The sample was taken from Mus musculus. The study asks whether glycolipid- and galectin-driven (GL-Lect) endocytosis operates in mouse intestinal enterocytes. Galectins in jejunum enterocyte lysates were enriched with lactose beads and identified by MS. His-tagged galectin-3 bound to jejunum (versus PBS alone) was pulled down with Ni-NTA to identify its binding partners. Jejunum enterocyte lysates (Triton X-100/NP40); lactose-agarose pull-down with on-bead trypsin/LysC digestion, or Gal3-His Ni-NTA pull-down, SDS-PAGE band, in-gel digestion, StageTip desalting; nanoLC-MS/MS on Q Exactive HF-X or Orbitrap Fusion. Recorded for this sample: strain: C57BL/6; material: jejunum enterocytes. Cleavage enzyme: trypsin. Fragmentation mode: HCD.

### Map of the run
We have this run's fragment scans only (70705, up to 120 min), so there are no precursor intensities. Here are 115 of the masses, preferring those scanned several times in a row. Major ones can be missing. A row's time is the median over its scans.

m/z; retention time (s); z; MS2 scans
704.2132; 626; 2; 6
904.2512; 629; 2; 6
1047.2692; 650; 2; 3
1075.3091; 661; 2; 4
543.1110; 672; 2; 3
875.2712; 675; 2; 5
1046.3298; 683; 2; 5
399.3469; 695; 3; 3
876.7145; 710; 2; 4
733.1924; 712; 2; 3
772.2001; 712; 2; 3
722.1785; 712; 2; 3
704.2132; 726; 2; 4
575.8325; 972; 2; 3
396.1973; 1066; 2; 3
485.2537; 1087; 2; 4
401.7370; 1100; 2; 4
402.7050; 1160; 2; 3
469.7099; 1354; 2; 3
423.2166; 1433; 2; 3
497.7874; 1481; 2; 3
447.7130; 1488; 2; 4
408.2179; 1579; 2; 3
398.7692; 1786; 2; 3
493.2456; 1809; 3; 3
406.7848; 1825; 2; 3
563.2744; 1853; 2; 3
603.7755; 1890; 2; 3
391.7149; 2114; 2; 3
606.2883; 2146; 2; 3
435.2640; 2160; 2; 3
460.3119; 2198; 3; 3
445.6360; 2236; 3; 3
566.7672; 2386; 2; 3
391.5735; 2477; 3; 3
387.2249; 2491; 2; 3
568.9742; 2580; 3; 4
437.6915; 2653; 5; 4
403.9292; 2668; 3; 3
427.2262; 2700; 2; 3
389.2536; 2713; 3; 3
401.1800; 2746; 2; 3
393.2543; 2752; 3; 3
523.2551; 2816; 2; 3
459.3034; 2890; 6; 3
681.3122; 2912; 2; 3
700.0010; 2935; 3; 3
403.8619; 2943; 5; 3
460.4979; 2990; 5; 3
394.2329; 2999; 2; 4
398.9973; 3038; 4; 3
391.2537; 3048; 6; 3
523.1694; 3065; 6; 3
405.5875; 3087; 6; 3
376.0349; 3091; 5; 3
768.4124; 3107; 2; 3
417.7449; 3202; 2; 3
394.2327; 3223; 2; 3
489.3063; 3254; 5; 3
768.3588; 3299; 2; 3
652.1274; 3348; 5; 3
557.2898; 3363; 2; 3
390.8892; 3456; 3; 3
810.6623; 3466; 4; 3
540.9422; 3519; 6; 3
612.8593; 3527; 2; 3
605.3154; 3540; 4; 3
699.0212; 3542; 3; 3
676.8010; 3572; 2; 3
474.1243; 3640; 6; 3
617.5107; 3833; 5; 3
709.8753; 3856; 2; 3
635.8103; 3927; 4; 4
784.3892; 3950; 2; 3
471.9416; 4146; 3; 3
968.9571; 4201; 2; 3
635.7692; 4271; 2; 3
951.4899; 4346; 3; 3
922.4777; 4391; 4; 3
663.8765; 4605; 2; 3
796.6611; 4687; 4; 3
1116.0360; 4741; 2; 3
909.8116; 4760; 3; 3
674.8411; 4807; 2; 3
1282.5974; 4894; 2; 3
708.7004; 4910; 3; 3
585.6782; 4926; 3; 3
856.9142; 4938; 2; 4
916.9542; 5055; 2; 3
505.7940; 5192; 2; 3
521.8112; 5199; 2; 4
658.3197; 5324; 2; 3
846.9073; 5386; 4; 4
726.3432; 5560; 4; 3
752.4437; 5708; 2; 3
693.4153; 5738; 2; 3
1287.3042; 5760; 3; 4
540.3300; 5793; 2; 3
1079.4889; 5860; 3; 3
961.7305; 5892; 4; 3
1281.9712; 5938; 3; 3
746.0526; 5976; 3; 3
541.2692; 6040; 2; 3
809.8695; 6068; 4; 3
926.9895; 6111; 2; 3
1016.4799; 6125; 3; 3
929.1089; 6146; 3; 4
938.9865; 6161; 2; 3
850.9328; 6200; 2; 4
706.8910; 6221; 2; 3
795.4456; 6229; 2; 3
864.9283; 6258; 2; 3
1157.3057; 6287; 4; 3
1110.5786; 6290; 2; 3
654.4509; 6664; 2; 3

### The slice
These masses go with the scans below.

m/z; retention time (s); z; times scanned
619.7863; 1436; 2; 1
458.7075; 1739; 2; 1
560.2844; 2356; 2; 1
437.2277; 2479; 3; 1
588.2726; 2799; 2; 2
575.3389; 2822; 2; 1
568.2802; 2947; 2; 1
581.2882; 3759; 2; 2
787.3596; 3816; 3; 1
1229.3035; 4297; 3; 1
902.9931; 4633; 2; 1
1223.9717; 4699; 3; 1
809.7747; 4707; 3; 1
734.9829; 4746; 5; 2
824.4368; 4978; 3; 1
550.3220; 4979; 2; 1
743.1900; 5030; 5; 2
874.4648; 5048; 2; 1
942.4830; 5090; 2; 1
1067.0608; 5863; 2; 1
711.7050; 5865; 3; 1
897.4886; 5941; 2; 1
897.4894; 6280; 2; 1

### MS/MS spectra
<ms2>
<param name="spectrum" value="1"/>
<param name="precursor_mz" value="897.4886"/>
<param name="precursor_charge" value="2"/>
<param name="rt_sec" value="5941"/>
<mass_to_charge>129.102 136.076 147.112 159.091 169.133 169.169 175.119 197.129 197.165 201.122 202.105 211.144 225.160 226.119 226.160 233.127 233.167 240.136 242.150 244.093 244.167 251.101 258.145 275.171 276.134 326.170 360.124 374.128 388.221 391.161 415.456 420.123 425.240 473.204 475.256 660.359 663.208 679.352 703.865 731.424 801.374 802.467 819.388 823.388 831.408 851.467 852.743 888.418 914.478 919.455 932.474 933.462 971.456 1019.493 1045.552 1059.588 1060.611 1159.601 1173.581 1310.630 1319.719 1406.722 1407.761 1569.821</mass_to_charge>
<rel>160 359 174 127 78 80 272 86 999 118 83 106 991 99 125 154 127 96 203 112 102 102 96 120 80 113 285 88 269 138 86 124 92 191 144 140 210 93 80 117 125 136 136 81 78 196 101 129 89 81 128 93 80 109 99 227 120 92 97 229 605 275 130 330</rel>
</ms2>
What each peak is:
| m/z | ion |
|---|---|
| 147.11 | y1 +K |
| 275.17 | y2 +Q |
| 731.42 | y6 |
| 802.47 | y7 +A |
| 1319.72 | y12 |
| 660.36 | y12(2+) |
| 1569.82 | y14 +YS |
| 225.16 | b2 +[Delta:H(2)C(2)]-VV |
| 388.22 | b3 +Y |
| 475.26 | b4 +S |
| 1406.72 | b13 |
| 129.10 | y1-H2O |
| 258.15 | y2-NH3 |
| 197.17 | a2 |
| 201.12 | int(SL) |
| 242.15 | int(LQ) |
| 251.10 | int(YS) |
| 136.08 | imm Y |
Call: [Delta:H(2)C(2)]-VVYSPYGSLATEILQK
Assignment confidence: 80%

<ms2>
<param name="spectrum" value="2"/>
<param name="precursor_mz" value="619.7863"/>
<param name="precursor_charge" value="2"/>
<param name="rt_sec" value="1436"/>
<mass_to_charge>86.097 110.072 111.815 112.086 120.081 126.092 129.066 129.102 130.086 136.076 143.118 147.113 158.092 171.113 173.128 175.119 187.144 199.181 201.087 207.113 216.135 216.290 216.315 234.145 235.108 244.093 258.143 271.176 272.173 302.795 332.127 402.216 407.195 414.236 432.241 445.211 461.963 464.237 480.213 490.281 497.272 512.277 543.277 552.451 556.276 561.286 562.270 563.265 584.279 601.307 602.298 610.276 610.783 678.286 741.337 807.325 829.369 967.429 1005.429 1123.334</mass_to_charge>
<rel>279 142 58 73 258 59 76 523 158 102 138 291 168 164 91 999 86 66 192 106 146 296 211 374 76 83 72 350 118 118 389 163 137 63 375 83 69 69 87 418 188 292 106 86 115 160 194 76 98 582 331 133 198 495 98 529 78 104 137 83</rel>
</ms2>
What each peak is:
| m/z | ion |
|---|---|
| 147.11 | y1 +K |
| 234.15 | y2 +S |
| 432.24 | y4 +PT |
| 561.29 | y5 +E |
| 967.43 | y9 |
| 562.27 | y10(2+) +R |
| 563.27 | b5 |
| 678.29 | b6 +D |
| 807.33 | b7 +E |
| 1005.43 | b9 +PT |
| 129.10 | y1-H2O |
| 130.09 | y1-NH3 |
| 216.14 | y2-H2O |
| 414.24 | y4-H2O |
| 543.28 | y5-H2O |
| 610.78 | p-H2O(2+) |
| 112.09 | imm R-NH3 |
| 120.08 | imm F |
Call: DRGSFDEPTSK
Assignment confidence: 99%

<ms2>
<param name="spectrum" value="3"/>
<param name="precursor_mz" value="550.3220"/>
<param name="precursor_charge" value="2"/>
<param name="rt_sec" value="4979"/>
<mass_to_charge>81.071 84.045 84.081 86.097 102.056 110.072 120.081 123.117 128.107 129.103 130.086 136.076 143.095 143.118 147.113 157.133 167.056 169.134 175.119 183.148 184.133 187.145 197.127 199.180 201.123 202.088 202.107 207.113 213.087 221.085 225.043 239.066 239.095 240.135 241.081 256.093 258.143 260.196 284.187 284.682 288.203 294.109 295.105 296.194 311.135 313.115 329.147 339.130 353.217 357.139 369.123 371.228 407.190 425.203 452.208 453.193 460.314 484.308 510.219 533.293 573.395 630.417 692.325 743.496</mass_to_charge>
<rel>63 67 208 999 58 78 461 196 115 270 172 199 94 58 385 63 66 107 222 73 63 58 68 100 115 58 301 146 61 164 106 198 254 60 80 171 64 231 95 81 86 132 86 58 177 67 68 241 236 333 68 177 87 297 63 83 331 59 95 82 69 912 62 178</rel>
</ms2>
What each peak is: nothing assigned
Call: no confident match

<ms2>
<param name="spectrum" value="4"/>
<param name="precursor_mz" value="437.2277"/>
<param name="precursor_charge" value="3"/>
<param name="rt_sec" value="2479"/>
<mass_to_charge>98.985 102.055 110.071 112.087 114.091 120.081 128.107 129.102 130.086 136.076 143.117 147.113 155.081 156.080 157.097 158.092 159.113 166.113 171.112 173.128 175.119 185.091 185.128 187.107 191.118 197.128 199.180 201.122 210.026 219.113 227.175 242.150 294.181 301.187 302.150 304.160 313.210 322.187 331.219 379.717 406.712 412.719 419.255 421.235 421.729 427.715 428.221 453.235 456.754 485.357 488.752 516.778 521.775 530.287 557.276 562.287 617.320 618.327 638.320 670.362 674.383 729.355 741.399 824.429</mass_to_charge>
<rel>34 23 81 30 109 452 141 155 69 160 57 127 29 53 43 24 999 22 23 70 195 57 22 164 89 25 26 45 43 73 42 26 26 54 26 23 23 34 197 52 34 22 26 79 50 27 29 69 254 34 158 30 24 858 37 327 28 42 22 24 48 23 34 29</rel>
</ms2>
What each peak is:
| m/z | ion |
|---|---|
| 175.12 | y1 +R |
| 331.22 | y2 +R |
| 166.11 | y2(2+) |
| 379.72 | y6(2+) |
| 453.24 | y7(2+) +M[Oxidation] |
| 488.75 | y8(2+) +A |
| 562.29 | y9(2+) +F |
| 187.11 | b2 +SV |
| 158.09 | y1-NH3 |
| 313.21 | y2-H2O |
| 557.28 | y4-NH3 |
| 670.36 | y5-NH3 |
| 741.40 | y6-NH3 |
| 421.24 | y7-CH4SO(2+) |
| 456.75 | y8-CH4SO(2+) |
| 530.29 | y9-CH4SO(2+) |
| 159.11 | a2 |
| 185.13 | int(AL) |
| 191.12 | int(FA-CO) |
| 219.11 | int(FA) |
| 242.15 | int(LQ) |
| 112.09 | imm R-NH3 |
| 120.08 | imm F |
Call: SVFAM[Oxidation]ALQDRR
Assignment confidence: 99%

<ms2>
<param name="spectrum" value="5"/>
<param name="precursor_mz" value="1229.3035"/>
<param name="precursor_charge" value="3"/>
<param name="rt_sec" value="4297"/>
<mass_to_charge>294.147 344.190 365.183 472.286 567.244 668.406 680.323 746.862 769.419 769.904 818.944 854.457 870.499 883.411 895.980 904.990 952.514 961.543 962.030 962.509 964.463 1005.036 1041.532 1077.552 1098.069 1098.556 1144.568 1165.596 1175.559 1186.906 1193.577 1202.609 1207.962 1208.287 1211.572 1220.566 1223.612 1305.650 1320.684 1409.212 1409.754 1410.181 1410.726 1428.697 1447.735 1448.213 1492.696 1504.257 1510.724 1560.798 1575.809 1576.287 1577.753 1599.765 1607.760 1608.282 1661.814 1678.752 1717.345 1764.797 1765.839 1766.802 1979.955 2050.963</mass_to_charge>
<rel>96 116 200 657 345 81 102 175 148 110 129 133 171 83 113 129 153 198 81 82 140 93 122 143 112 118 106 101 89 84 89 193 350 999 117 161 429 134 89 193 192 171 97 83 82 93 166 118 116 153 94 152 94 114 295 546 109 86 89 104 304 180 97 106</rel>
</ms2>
What each peak is:
| m/z | ion |
|---|---|
| 294.15 | y2 +M[Oxidation]K |
| 365.18 | y3 +A |
| 567.24 | y5 +SD |
| 680.32 | y6 +I |
| 964.46 | y9 +GNI |
| 1077.55 | y10 +I |
| 1320.68 | y12 +KD |
| 1492.70 | y14 +GD |
| 746.86 | y14(2+) |
| 344.19 | b3 +KQS |
| 472.29 | b4 +K |
| 668.41 | b6 +PV |
| 870.50 | b8 +TT |
| 1409.75 | b13 |
| 769.42 | b14(2+) +Q |
| 818.94 | b15(2+) +V |
| 854.46 | b16(2+) +A |
| 904.99 | b17(2+) +T |
| 961.54 | b18(2+) +I |
| 1005.04 | b19(2+) +S |
| 1175.56 | y11-NH3 |
| 1165.60 | y23-H2O(2+) |
| 895.98 | b17-H2O(2+) |
| 952.51 | b18-H2O(2+) |
| 1207.96 | p-CH4SO(3+) |
| 1223.61 | p-NH3(3+) |
| 1208.29 | p-CH4SO(3+) iso1 |
Call: KQSKPVTTPEEIAQVATISANGDKDIGNIISDAM[Oxidation]K
Assignment confidence: 99%

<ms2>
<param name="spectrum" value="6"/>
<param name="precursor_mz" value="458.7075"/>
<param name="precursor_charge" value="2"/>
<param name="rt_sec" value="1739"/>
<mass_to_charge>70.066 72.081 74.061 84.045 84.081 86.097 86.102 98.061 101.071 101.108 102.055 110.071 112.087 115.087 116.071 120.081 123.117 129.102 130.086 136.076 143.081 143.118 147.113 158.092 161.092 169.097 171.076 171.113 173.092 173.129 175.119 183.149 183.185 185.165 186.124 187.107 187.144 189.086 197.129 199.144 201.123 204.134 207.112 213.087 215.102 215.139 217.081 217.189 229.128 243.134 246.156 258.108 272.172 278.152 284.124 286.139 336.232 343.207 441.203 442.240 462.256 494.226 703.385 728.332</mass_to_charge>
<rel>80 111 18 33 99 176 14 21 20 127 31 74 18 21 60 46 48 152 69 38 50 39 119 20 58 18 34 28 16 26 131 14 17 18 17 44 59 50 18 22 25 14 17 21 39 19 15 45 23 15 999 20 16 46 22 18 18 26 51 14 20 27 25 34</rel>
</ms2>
What each peak is:
| m/z | ion |
|---|---|
| 147.11 | y1 +K |
| 278.15 | y2 +M |
| 494.23 | y4 +SE |
| 728.33 | y6 +SF |
| 189.09 | b2 +ST |
| 129.10 | y1-H2O |
| 130.09 | y1-NH3 |
| 171.08 | b2-H2O |
| 258.11 | b3-H2O |
| 161.09 | a2 |
| 74.06 | imm T |
| 84.05 | imm E-H2O |
| 84.08 | imm K-NH3 |
| 101.11 | imm K |
| 102.06 | imm E |
| 120.08 | imm F |
Call: STSFSEMK
Assignment confidence: 90%

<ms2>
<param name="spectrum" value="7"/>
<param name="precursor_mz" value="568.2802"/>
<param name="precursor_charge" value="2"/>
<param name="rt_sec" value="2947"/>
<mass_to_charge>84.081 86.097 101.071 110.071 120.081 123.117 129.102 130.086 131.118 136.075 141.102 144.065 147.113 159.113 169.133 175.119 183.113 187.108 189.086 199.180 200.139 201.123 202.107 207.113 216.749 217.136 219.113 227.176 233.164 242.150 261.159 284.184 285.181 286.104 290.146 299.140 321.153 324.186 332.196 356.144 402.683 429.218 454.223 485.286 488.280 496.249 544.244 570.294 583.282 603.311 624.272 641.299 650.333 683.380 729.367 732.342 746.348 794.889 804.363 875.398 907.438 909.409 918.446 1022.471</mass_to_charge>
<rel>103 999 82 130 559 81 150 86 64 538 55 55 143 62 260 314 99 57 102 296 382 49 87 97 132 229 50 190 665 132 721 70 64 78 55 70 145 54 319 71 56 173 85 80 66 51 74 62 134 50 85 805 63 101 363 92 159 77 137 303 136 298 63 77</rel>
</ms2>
What each peak is:
| m/z | ion |
|---|---|
| 175.12 | y1 +R |
| 429.22 | y3 +TH[Oxidation] |
| 544.24 | y4 +D |
| 641.30 | y5 +P |
| 321.15 | y5(2+) |
| 804.36 | y6 +Y |
| 402.68 | y6(2+) |
| 875.40 | y7 +A |
| 1022.47 | y8 +F |
| 261.16 | b2 +LF |
| 332.20 | b3 +A |
| 624.27 | y5-NH3 |
| 233.16 | a2 |
| 219.11 | int(FA) |
| 86.10 | imm L/I |
| 110.07 | imm H |
| 120.08 | imm F |
| 136.08 | imm Y |
Call: LFAYPDTH[Oxidation]R
Assignment confidence: 75%

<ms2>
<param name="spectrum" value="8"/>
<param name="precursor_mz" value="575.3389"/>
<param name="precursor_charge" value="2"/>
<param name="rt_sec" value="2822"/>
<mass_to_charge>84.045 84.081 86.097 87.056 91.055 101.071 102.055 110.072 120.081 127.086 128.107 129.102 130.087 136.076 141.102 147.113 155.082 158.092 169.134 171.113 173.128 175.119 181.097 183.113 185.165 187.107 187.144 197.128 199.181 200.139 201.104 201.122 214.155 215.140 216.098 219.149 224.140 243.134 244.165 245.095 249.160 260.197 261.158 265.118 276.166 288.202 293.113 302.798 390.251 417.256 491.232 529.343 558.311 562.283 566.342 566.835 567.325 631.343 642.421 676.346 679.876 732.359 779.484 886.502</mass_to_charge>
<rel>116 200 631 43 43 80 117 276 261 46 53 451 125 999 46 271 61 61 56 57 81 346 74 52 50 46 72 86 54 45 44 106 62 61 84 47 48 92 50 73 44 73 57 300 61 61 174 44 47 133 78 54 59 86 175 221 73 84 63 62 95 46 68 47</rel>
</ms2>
What each peak is:
| m/z | ion |
|---|---|
| 175.12 | y1 +R |
| 288.20 | y2 +L |
| 529.34 | y4 +QL |
| 642.42 | y5 +L |
| 779.48 | y6 +H |
| 390.25 | y6(2+) |
| 158.09 | y1-NH3 |
| 224.14 | b2-H2O |
| 491.23 | b4-NH3 |
| 732.36 | b6-NH3 |
| 101.07 | a1 |
| 214.16 | a2 |
| 566.34 | p-H2O(2+) |
| 566.84 | p-NH3(2+) |
| 84.05 | imm E-H2O |
| 86.10 | imm L/I |
| 102.06 | imm E |
| 110.07 | imm H |
Call: QLEHLQLLR
Assignment confidence: 99%

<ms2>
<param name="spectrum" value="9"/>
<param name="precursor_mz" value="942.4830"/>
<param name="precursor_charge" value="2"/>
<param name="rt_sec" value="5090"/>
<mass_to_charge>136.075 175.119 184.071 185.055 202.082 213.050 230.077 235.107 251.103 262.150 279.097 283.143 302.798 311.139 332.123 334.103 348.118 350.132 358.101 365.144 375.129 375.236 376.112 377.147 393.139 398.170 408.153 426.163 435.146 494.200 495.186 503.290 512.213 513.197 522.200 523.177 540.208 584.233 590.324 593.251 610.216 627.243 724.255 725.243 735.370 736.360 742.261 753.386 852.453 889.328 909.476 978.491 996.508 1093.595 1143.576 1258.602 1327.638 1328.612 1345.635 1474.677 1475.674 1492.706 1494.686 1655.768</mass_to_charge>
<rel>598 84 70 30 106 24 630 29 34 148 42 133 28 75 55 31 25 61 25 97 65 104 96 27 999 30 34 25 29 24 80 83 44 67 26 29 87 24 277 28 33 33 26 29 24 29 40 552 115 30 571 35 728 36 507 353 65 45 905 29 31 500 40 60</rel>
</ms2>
What each peak is: nothing assigned
Call: unknown

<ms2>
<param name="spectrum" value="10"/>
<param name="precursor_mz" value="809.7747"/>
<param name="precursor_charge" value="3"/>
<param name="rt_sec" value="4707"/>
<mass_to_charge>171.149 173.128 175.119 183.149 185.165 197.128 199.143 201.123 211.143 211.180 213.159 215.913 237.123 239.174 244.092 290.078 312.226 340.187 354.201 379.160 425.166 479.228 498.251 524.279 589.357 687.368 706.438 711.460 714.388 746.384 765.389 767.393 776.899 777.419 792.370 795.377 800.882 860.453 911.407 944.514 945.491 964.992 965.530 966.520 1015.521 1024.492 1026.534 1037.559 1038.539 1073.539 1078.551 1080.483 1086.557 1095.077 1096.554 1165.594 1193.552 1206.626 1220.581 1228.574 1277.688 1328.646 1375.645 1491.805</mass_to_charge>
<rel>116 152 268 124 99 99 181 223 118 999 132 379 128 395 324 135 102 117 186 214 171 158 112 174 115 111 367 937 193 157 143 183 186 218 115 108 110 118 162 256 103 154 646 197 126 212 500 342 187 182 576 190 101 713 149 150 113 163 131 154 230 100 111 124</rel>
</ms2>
What each peak is:
| m/z | ion |
|---|---|
| 175.12 | y1 +R |
| 524.28 | y4 +SYV |
| 767.39 | y6 +KD |
| 1078.55 | y9 +PVD |
| 1206.63 | y10 +K |
| 1277.69 | y11 +A |
| 1491.81 | y13 +TL |
| 860.45 | y15(2+) +EV |
| 965.53 | y17(2+) +PI |
| 1095.08 | y20(2+) +DGS |
| 239.17 | b2 +[Delta:H(2)C(2)]-VL |
| 354.20 | b3 +D |
| 498.25 | b5 +GS |
| 1037.56 | b10 |
| 687.37 | y12-NH3(2+) |
| 1086.56 | y20-NH3(2+) |
| 211.18 | a2 |
| 340.19 | int(PIE) |
Call: [Delta:H(2)C(2)]-VLDGSPIEVTLAKPVDKDSYVR
Assignment confidence: 70%

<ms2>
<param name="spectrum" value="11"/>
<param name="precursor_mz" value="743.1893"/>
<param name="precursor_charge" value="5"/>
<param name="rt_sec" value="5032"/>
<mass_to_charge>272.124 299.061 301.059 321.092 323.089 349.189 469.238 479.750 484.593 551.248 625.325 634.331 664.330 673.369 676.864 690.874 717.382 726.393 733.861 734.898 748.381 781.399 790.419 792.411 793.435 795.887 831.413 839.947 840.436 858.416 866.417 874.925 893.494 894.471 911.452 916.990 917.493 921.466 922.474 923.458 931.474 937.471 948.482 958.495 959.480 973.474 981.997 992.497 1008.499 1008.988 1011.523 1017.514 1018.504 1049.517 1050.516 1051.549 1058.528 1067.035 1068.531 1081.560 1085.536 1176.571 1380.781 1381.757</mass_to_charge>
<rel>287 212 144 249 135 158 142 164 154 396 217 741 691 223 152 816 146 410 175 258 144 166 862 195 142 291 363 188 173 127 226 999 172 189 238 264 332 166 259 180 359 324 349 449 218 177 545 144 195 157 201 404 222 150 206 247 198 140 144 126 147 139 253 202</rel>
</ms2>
What each peak is: nothing assigned
Call: unidentified

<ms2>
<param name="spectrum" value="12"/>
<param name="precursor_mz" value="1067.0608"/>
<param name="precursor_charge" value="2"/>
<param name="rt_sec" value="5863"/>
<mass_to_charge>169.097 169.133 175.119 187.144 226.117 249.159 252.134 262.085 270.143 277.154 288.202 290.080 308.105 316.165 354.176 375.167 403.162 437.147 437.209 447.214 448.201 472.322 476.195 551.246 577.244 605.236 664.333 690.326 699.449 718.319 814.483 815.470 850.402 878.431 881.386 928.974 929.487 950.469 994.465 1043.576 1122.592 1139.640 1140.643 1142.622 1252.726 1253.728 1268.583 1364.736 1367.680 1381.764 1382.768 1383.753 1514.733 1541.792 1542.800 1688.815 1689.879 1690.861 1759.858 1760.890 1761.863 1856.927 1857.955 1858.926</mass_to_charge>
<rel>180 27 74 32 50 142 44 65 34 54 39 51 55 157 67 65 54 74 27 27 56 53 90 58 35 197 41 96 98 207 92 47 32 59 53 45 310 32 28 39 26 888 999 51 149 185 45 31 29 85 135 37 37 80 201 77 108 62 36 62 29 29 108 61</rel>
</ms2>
What each peak is:
| m/z | ion |
|---|---|
| 175.12 | y1 +R |
| 288.20 | y2 +L |
| 472.32 | y4 +AL |
| 699.45 | y6 +QV |
| 814.48 | y7 +D |
| 1139.64 | y10 +PLD |
| 1252.73 | y11 +L |
| 1381.76 | y12 +E |
| 1541.79 | y13 +C[Carbamidomethyl] |
| 1856.93 | y16 +PAF |
| 928.97 | y16(2+) |
| 277.15 | b2 +YI |
| 881.39 | b7 |
| 994.47 | b8 +L |
| 1364.74 | y12-NH3 |
| 249.16 | a2 |
| 316.17 | int(PAF) |
| 403.16 | int(C[Carbamidomethyl]EL) |
| 437.15 | int(FC[Carbamidomethyl]E) |
| 476.20 | int(PAFC[Carbamidomethyl]) |
| 605.24 | int(PAFC[Carbamidomethyl]E) |
| 718.32 | int(PAFC[Carbamidomethyl]EL) |
| 1140.64 | y10 iso1 |
| 1253.73 | y11 iso1 |
| 1382.77 | y12 iso1 |
Call: YIPAFC[Carbamidomethyl]ELPLDDQVALLR
Assignment confidence: 99%

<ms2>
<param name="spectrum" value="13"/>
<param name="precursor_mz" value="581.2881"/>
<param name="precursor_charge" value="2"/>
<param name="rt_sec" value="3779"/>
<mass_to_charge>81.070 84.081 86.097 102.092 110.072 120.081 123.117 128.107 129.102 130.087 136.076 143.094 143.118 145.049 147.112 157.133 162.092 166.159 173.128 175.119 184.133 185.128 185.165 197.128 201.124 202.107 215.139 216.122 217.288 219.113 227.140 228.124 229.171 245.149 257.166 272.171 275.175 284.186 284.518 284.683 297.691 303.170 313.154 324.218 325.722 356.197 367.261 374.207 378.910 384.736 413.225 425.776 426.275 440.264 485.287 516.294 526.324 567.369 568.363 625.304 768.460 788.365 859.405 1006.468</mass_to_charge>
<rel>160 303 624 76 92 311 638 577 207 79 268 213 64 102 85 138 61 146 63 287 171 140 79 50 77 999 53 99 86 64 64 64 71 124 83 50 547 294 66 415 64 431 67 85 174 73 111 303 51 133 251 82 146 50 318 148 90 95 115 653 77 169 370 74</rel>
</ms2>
What each peak is:
| m/z | ion |
|---|---|
| 175.12 | y1 +R |
| 413.23 | y3 +TH |
| 625.30 | y5 +PD |
| 313.15 | y5(2+) |
| 788.37 | y6 +Y |
| 859.41 | y7 +A |
| 1006.47 | y8 +F |
| 303.17 | b2 +[Acetyl]-LF |
| 374.21 | b3 +A |
| 356.20 | b3-H2O |
| 128.11 | a1 |
| 275.18 | a2 |
| 219.11 | int(FA) |
| 86.10 | imm L/I |
| 110.07 | imm H |
| 120.08 | imm F |
| 136.08 | imm Y |
Call: [Acetyl]-LFAYPDTHR
Assignment confidence: 65%

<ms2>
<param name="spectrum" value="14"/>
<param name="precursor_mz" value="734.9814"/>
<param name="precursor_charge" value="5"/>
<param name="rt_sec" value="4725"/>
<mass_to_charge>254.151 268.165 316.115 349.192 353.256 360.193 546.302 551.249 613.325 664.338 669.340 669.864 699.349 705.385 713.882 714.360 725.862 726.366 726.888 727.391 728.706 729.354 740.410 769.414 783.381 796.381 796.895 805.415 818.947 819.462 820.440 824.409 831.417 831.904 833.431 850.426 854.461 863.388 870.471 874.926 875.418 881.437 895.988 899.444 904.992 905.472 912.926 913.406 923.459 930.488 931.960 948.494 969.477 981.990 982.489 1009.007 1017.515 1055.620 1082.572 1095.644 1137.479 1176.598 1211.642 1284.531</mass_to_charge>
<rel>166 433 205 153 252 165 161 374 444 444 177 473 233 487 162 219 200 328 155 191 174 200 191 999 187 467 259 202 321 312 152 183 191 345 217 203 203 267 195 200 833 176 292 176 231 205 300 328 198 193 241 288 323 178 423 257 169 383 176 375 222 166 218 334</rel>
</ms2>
Compared with scan 5, the neutral mass is about 15.02 Da lighter. Recurring here: scan 5's b14(2+), b15(2+), b16(2+) and b17(2+).
What each peak is:
| m/z | ion |
|---|---|
| 349.19 | y3 +AMK |
| 551.25 | y5 +SD |
| 664.34 | y6 +I |
| 948.49 | y9 +GNI |
| 1176.60 | y11 +DI |
| 796.38 | y15(2+) |
| 831.90 | y16(2+) +A |
| 875.42 | y17(2+) +S |
| 931.96 | y18(2+) +I |
| 982.49 | y19(2+) +T |
| 613.33 | b11(2+) |
| 669.86 | b12(2+) +I |
| 705.39 | b13(2+) +A |
| 769.41 | b14(2+) +Q |
| 818.95 | b15(2+) +V |
| 546.30 | b15(3+) |
| 854.46 | b16(2+) +A |
| 904.99 | b17(2+) +T |
| 923.46 | y18-NH3(2+) |
| 1009.01 | y20-H2O(2+) |
| 895.99 | b17-H2O(2+) |
Call: KQSKPVTTPEEIAQVATISAN[Deamidated]GDKDIGNIISDAMK
Assignment confidence: 85%

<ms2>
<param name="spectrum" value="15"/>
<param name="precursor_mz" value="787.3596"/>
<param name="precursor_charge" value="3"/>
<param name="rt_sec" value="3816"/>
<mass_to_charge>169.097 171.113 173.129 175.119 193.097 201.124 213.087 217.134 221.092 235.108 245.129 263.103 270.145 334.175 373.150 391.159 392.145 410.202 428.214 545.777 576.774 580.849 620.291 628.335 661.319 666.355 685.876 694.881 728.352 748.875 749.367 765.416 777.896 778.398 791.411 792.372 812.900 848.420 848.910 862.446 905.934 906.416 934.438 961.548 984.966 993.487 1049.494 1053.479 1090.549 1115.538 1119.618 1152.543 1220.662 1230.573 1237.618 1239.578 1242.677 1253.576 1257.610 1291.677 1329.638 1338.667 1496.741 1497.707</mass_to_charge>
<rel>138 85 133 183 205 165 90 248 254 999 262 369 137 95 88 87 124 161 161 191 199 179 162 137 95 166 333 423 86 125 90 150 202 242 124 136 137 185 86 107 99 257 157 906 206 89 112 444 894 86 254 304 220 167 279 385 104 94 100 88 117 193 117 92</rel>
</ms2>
What each peak is:
| m/z | ion |
|---|---|
| 862.45 | y7 |
| 993.49 | y8 +M |
| 1090.55 | y9 +P |
| 545.78 | y9(2+) |
| 1237.62 | y10 +F |
| 1338.67 | y11 +T |
| 1496.74 | y13 +SA |
| 748.88 | y13(2+) |
| 812.90 | y15(2+) +GA |
| 848.42 | y16(2+) +A |
| 905.93 | y17(2+) +D |
| 934.44 | y18(2+) +G |
| 984.97 | y19(2+) +T |
| 1049.49 | y20(2+) +E |
| 263.10 | b2 +DF |
| 392.15 | b3 +E |
| 661.32 | y11-NH3(2+) |
| 235.11 | a2 |
Call: DFETGDAGASATFPMQC[Carbamidomethyl]SALRK
Assignment confidence: 99%

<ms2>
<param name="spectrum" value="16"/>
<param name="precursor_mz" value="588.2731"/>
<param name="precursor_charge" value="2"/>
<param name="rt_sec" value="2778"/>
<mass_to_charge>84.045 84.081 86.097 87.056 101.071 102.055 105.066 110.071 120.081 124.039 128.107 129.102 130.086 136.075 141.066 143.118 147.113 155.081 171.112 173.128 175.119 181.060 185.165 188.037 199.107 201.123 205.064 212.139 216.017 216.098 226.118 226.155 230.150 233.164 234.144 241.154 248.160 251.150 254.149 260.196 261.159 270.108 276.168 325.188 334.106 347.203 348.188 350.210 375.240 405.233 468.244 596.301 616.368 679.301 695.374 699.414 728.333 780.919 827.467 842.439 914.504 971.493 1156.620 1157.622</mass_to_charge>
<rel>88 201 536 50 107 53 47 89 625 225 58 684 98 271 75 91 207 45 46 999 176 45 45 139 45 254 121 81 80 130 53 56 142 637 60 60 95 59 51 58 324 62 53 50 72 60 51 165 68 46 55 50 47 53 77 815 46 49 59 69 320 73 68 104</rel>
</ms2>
What each peak is:
| m/z | ion |
|---|---|
| 147.11 | y1 +K |
| 234.14 | y2 +S |
| 468.24 | y4 +SF |
| 596.30 | y5 +Q |
| 695.37 | y6 +V |
| 348.19 | y6(2+) |
| 842.44 | y7 +F |
| 205.06 | b2 +GM[Oxidation] |
| 334.11 | b3 +E |
| 129.10 | y1-H2O |
| 130.09 | y1-NH3 |
| 141.07 | b2-CH4SO |
| 270.11 | b3-CH4SO |
| 84.05 | imm E-H2O |
| 84.08 | imm K-NH3 |
| 101.07 | imm Q |
| 102.06 | imm E |
| 120.08 | imm F |
Call: GM[Oxidation]EFVQSFSK
Assignment confidence: 99%

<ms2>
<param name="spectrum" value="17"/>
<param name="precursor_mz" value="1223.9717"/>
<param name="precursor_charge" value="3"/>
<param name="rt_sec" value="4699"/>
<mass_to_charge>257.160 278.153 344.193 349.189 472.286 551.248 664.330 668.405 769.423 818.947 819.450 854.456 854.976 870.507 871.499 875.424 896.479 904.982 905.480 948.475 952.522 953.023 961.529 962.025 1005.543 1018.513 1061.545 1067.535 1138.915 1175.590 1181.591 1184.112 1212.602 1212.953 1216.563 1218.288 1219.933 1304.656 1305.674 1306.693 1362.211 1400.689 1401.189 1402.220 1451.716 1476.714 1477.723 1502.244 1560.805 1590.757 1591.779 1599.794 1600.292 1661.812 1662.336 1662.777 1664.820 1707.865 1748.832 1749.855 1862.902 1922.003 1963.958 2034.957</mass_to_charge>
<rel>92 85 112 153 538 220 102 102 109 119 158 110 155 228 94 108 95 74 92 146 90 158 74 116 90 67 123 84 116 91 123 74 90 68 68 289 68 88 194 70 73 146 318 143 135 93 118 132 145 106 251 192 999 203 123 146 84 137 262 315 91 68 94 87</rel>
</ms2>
Compared with scan 14, this peptide measures about 0.98 Da lighter. Shared peaks include that scan's b14(2+), b15(2+), b16(2+), b17(2+), y3, y5, y6 and y9.
What each peak is:
| m/z | ion |
|---|---|
| 278.15 | y2 +MK |
| 349.19 | y3 +A |
| 551.25 | y5 +SD |
| 664.33 | y6 +I |
| 948.48 | y9 +GNI |
| 1061.55 | y10 +I |
| 1476.71 | y14 |
| 1590.76 | y15 +N |
| 1661.81 | y16 +A |
| 1748.83 | y17 +S |
| 1400.69 | y27(2+) |
| 1599.79 | y31(2+) |
| 257.16 | b2 +KQ |
| 344.19 | b3 +S |
| 472.29 | b4 +K |
| 668.41 | b6 +PV |
| 870.51 | b8 +TT |
| 769.42 | b14(2+) |
| 818.95 | b15(2+) +V |
| 854.46 | b16(2+) +A |
| 904.98 | b17(2+) +T |
| 961.53 | b18(2+) +I |
| 896.48 | b17-NH3(2+) |
| 952.52 | b18-H2O(2+) |
| 953.02 | b18-NH3(2+) |
| 1218.29 | p-NH3(3+) |
| 819.45 | b15(2+) iso1 |
| 905.48 | b17(2+) iso1 |
| 962.03 | b18(2+) iso1 |
| 1401.19 | y27(2+) iso1 |
| 1477.72 | y14 iso1 |
Call: KQSKPVTTPEEIAQVATISANGDKDIGNIISDAMK
Assignment confidence: 99%

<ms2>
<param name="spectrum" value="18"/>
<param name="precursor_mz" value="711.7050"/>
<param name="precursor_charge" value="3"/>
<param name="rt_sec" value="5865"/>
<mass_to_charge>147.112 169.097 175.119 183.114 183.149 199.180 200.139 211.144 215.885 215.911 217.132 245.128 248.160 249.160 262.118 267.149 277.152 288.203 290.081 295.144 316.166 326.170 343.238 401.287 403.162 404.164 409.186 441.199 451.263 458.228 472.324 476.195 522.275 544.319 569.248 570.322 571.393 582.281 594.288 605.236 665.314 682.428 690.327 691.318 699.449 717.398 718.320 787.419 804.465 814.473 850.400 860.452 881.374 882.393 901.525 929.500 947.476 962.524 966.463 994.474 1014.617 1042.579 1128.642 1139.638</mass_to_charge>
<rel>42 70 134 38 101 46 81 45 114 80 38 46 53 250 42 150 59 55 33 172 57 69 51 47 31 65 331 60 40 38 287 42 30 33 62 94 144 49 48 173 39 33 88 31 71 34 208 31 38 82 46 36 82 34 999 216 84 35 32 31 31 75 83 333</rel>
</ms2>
The same neutral mass as scan 12, in a different charge state and at about the same time. The peaks in common include that scan's b7, b8, y1, y2, y4, y6, y7 and y10.
What each peak is:
| m/z | ion |
|---|---|
| 175.12 | y1 +R |
| 288.20 | y2 +L |
| 401.29 | y3 +L |
| 472.32 | y4 +A |
| 571.39 | y5 +V |
| 699.45 | y6 +Q |
| 814.47 | y7 +D |
| 929.50 | y8 +D |
| 1042.58 | y9 +L |
| 1139.64 | y10 +P |
| 570.32 | y10(2+) |
| 277.15 | b2 +YI |
| 881.37 | b7 |
| 994.47 | b8 +L |
| 682.43 | y6-NH3 |
| 249.16 | a2 |
| 316.17 | int(PAF) |
| 326.17 | int(PLD) |
| 403.16 | int(C[Carbamidomethyl]EL) |
| 441.20 | int(PLDD) |
| 476.20 | int(PAFC[Carbamidomethyl]) |
| 605.24 | int(PAFC[Carbamidomethyl]E) |
| 718.32 | int(PAFC[Carbamidomethyl]EL) |
Call: YIPAFC[Carbamidomethyl]ELPLDDQVALLR
Assignment confidence: 99%

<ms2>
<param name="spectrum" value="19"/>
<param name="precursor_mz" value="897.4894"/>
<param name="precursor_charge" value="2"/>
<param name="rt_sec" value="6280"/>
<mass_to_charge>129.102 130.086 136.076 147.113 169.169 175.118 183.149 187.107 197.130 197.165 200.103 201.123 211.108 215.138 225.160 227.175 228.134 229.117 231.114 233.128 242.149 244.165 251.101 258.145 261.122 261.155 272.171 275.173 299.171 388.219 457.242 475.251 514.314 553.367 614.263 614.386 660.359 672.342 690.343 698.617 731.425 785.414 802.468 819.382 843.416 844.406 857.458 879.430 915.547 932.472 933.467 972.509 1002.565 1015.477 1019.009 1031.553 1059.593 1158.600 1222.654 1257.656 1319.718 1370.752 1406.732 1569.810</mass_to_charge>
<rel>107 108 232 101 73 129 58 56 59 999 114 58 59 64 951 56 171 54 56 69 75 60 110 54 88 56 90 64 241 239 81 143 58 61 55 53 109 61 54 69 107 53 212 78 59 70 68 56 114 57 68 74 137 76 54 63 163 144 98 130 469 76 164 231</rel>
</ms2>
What each peak is:
| m/z | ion |
|---|---|
| 147.11 | y1 +K |
| 275.17 | y2 +Q |
| 731.43 | y6 |
| 802.47 | y7 +A |
| 915.55 | y8 +L |
| 1002.57 | y9 +S |
| 1059.59 | y10 +G |
| 1222.65 | y11 +Y |
| 1319.72 | y12 +P |
| 660.36 | y12(2+) |
| 1569.81 | y14 +YS |
| 785.41 | y14(2+) |
| 225.16 | b2 +[Delta:H(2)C(2)]-VV |
| 388.22 | b3 +Y |
| 475.25 | b4 +S |
| 879.43 | b8 |
| 1406.73 | b13 |
| 129.10 | y1-H2O |
| 130.09 | y1-NH3 |
| 258.15 | y2-NH3 |
| 457.24 | b4-H2O |
| 197.17 | a2 |
| 201.12 | int(SL) |
| 227.18 | int(IL) |
| 233.13 | int(PY-CO) |
| 242.15 | int(LQ) |
| 251.10 | int(YS) |
| 261.12 | int(PY) |
| 136.08 | imm Y |
Call: [Delta:H(2)C(2)]-VVYSPYGSLATEILQK
Assignment confidence: 75%

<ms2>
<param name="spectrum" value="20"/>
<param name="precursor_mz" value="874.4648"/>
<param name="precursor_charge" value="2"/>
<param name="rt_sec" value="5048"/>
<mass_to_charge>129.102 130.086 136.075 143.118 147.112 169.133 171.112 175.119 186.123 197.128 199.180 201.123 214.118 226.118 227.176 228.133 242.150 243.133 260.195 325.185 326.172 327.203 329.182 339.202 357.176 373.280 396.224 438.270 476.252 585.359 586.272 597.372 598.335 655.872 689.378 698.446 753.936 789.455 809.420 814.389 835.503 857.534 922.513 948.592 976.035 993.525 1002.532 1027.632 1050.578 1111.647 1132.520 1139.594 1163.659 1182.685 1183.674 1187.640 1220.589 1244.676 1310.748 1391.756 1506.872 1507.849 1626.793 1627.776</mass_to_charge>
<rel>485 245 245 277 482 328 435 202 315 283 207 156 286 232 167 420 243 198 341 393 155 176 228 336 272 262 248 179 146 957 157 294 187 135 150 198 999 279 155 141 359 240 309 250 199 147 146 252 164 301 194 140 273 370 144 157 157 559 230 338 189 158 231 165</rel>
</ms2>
What each peak is:
| m/z | ion |
|---|---|
| 147.11 | y1 +K |
| 260.20 | y2 +I |
| 373.28 | y3 +L |
| 597.37 | y5 +SH |
| 857.53 | y7 +FI |
| 1027.63 | y9 +GL |
| 1187.64 | y10 +C[Carbamidomethyl] |
| 1244.68 | y11 +G |
| 1391.76 | y12 +F |
| 228.13 | b3 +GGL |
| 357.18 | b4 +E |
| 129.10 | y1-H2O |
| 130.09 | y1-NH3 |
| 1220.59 | b12-H2O |
| 329.18 | a4 |
Call: GGLEFGC[Carbamidomethyl]GLFISHLIK
Assignment confidence: 99%
Likely co-fragmented peptide: GLAPVQAYLHIPDIIK [z=2] - b2 171.11, b3 242.15, b4 339.20, b5 438.27, y5 585.36, y6 698.45, y7 835.50, y8 948.59, b10 1050.58, y9 1111.65, b11 1163.66, y10 1182.69, y11 1310.75, y13 1506.87

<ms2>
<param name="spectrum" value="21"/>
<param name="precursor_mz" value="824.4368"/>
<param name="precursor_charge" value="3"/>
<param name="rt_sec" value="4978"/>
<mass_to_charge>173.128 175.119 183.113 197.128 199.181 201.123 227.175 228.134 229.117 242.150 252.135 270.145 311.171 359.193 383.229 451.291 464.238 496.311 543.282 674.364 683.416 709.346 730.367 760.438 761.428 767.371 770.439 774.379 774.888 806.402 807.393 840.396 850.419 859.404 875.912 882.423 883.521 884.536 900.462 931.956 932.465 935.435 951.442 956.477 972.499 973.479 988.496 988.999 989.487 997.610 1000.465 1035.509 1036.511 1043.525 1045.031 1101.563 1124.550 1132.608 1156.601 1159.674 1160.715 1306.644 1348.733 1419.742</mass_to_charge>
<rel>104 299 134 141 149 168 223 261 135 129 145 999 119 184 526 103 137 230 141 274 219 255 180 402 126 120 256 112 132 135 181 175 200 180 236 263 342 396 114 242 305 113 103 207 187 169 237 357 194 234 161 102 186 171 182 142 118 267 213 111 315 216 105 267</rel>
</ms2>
What each peak is:
| m/z | ion |
|---|---|
| 464.24 | y4 |
| 674.36 | y6 +PI |
| 1306.64 | y11 |
| 1419.74 | y12 +I |
| 774.38 | y14(2+) +GA |
| 882.42 | y16(2+) +SE |
| 931.96 | y17(2+) +V |
| 988.50 | y18(2+) +I |
| 1045.03 | y19(2+) +I |
| 270.15 | b2 +[Acetyl]-LN |
| 383.23 | b3 +I |
| 496.31 | b4 +I |
| 850.42 | y16-CH4SO(2+) |
| 252.14 | b2-H2O |
| 242.15 | a2 |
| 932.47 | y17(2+) iso1 |
| 989.00 | y18(2+) iso1 |
Call: [Acetyl]-LNIIIVSEGAIDM[Oxidation]QNKPITSEK
Assignment confidence: 35%

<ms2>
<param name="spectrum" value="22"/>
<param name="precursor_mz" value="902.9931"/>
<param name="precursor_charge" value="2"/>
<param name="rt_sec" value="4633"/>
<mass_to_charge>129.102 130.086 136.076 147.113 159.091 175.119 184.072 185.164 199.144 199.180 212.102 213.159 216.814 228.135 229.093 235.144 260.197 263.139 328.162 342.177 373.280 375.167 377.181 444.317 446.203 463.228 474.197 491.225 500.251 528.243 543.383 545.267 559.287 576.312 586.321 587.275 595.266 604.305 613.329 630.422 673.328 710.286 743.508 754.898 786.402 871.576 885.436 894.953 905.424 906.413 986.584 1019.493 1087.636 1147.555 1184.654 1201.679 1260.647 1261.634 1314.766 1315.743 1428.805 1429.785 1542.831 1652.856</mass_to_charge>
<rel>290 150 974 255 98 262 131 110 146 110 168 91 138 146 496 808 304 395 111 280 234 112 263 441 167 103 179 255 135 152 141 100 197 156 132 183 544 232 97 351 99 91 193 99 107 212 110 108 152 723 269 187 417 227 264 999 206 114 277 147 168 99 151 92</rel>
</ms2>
What each peak is:
| m/z | ion |
|---|---|
| 147.11 | y1 +K |
| 260.20 | y2 +L |
| 373.28 | y3 +L |
| 444.32 | y4 +A |
| 543.38 | y5 +V |
| 630.42 | y6 +S |
| 743.51 | y7 +L |
| 986.58 | y9 +DQ |
| 1087.64 | y10 +T |
| 1201.68 | y11 +N |
| 1314.77 | y12 +L |
| 1428.81 | y13 +N |
| 1542.83 | y14 +N |
| 263.14 | b2 +YV |
| 377.18 | b3 +N |
| 491.23 | b4 +N |
| 604.31 | b5 +L |
| 129.10 | y1-H2O |
| 130.09 | y1-NH3 |
| 1184.65 | y11-NH3 |
| 474.20 | b4-NH3 |
| 587.28 | b5-NH3 |
| 235.14 | a2 |
| 463.23 | a4 |
| 576.31 | a5 |
| 228.14 | int(NL) |
| 229.09 | int(NN) |
| 328.16 | int(VNN) |
| 342.18 | int(NNL) |
| 136.08 | imm Y |
Call: YVNNLNTDQLSVALLK
Assignment confidence: 99%

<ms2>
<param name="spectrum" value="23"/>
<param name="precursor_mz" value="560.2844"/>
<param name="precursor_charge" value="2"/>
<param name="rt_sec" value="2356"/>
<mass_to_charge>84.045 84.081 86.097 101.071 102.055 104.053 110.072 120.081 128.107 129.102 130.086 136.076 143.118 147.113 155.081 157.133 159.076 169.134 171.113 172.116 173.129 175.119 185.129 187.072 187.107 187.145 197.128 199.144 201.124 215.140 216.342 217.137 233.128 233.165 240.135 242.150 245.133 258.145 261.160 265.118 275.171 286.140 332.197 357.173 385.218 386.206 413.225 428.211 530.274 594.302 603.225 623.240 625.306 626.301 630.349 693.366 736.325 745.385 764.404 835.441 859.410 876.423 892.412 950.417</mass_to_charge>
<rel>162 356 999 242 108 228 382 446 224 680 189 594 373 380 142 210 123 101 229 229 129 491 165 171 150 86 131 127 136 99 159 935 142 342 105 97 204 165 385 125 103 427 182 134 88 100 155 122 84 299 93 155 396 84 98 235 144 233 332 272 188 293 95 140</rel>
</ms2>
What each peak is:
| m/z | ion |
|---|---|
| 175.12 | y1 +R |
| 413.23 | y3 +TH |
| 625.31 | y5 +PD |
| 859.41 | y7 +AY |
| 261.16 | b2 +LF |
| 332.20 | b3 +A |
| 233.17 | a2 |
| 86.10 | imm L/I |
| 110.07 | imm H |
| 120.08 | imm F |
| 136.08 | imm Y |
Call: LFAYPDTHR
Assignment confidence: 70%
Also possible: MIMNNIQQK, probability 10%

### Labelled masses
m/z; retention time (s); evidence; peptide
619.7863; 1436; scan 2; DRGSFDEPTSK
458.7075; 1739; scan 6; STSFSEMK
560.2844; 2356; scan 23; LFAYPDTHR (uncertain)
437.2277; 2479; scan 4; SVFAM[Oxidation]ALQDRR
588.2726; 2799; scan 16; GM[Oxidation]EFVQSFSK
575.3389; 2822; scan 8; QLEHLQLLR
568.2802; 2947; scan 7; LFAYPDTH[Oxidation]R (uncertain)
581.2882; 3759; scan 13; [Acetyl]-LFAYPDTHR (uncertain)
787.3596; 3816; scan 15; DFETGDAGASATFPMQC[Carbamidomethyl]SALRK
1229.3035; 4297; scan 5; KQSKPVTTPEEIAQVATISANGDKDIGNIISDAM[Oxidation]K
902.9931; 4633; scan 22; YVNNLNTDQLSVALLK
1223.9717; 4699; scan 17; KQSKPVTTPEEIAQVATISANGDKDIGNIISDAMK
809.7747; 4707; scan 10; [Delta:H(2)C(2)]-VLDGSPIEVTLAKPVDKDSYVR (uncertain)
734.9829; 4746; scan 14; KQSKPVTTPEEIAQVATISAN[Deamidated]GDKDIGNIISDAMK
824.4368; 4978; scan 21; [Acetyl]-LNIIIVSEGAIDM[Oxidation]QNKPITSEK (only a guess)
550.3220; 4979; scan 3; no label
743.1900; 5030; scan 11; no label
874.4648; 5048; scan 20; GGLEFGC[Carbamidomethyl]GLFISHLIK
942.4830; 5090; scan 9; no label
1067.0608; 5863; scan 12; YIPAFC[Carbamidomethyl]ELPLDDQVALLR
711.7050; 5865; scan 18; YIPAFC[Carbamidomethyl]ELPLDDQVALLR
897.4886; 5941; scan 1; [Delta:H(2)C(2)]-VVYSPYGSLATEILQK (uncertain)
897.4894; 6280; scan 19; [Delta:H(2)C(2)]-VVYSPYGSLATEILQK (uncertain)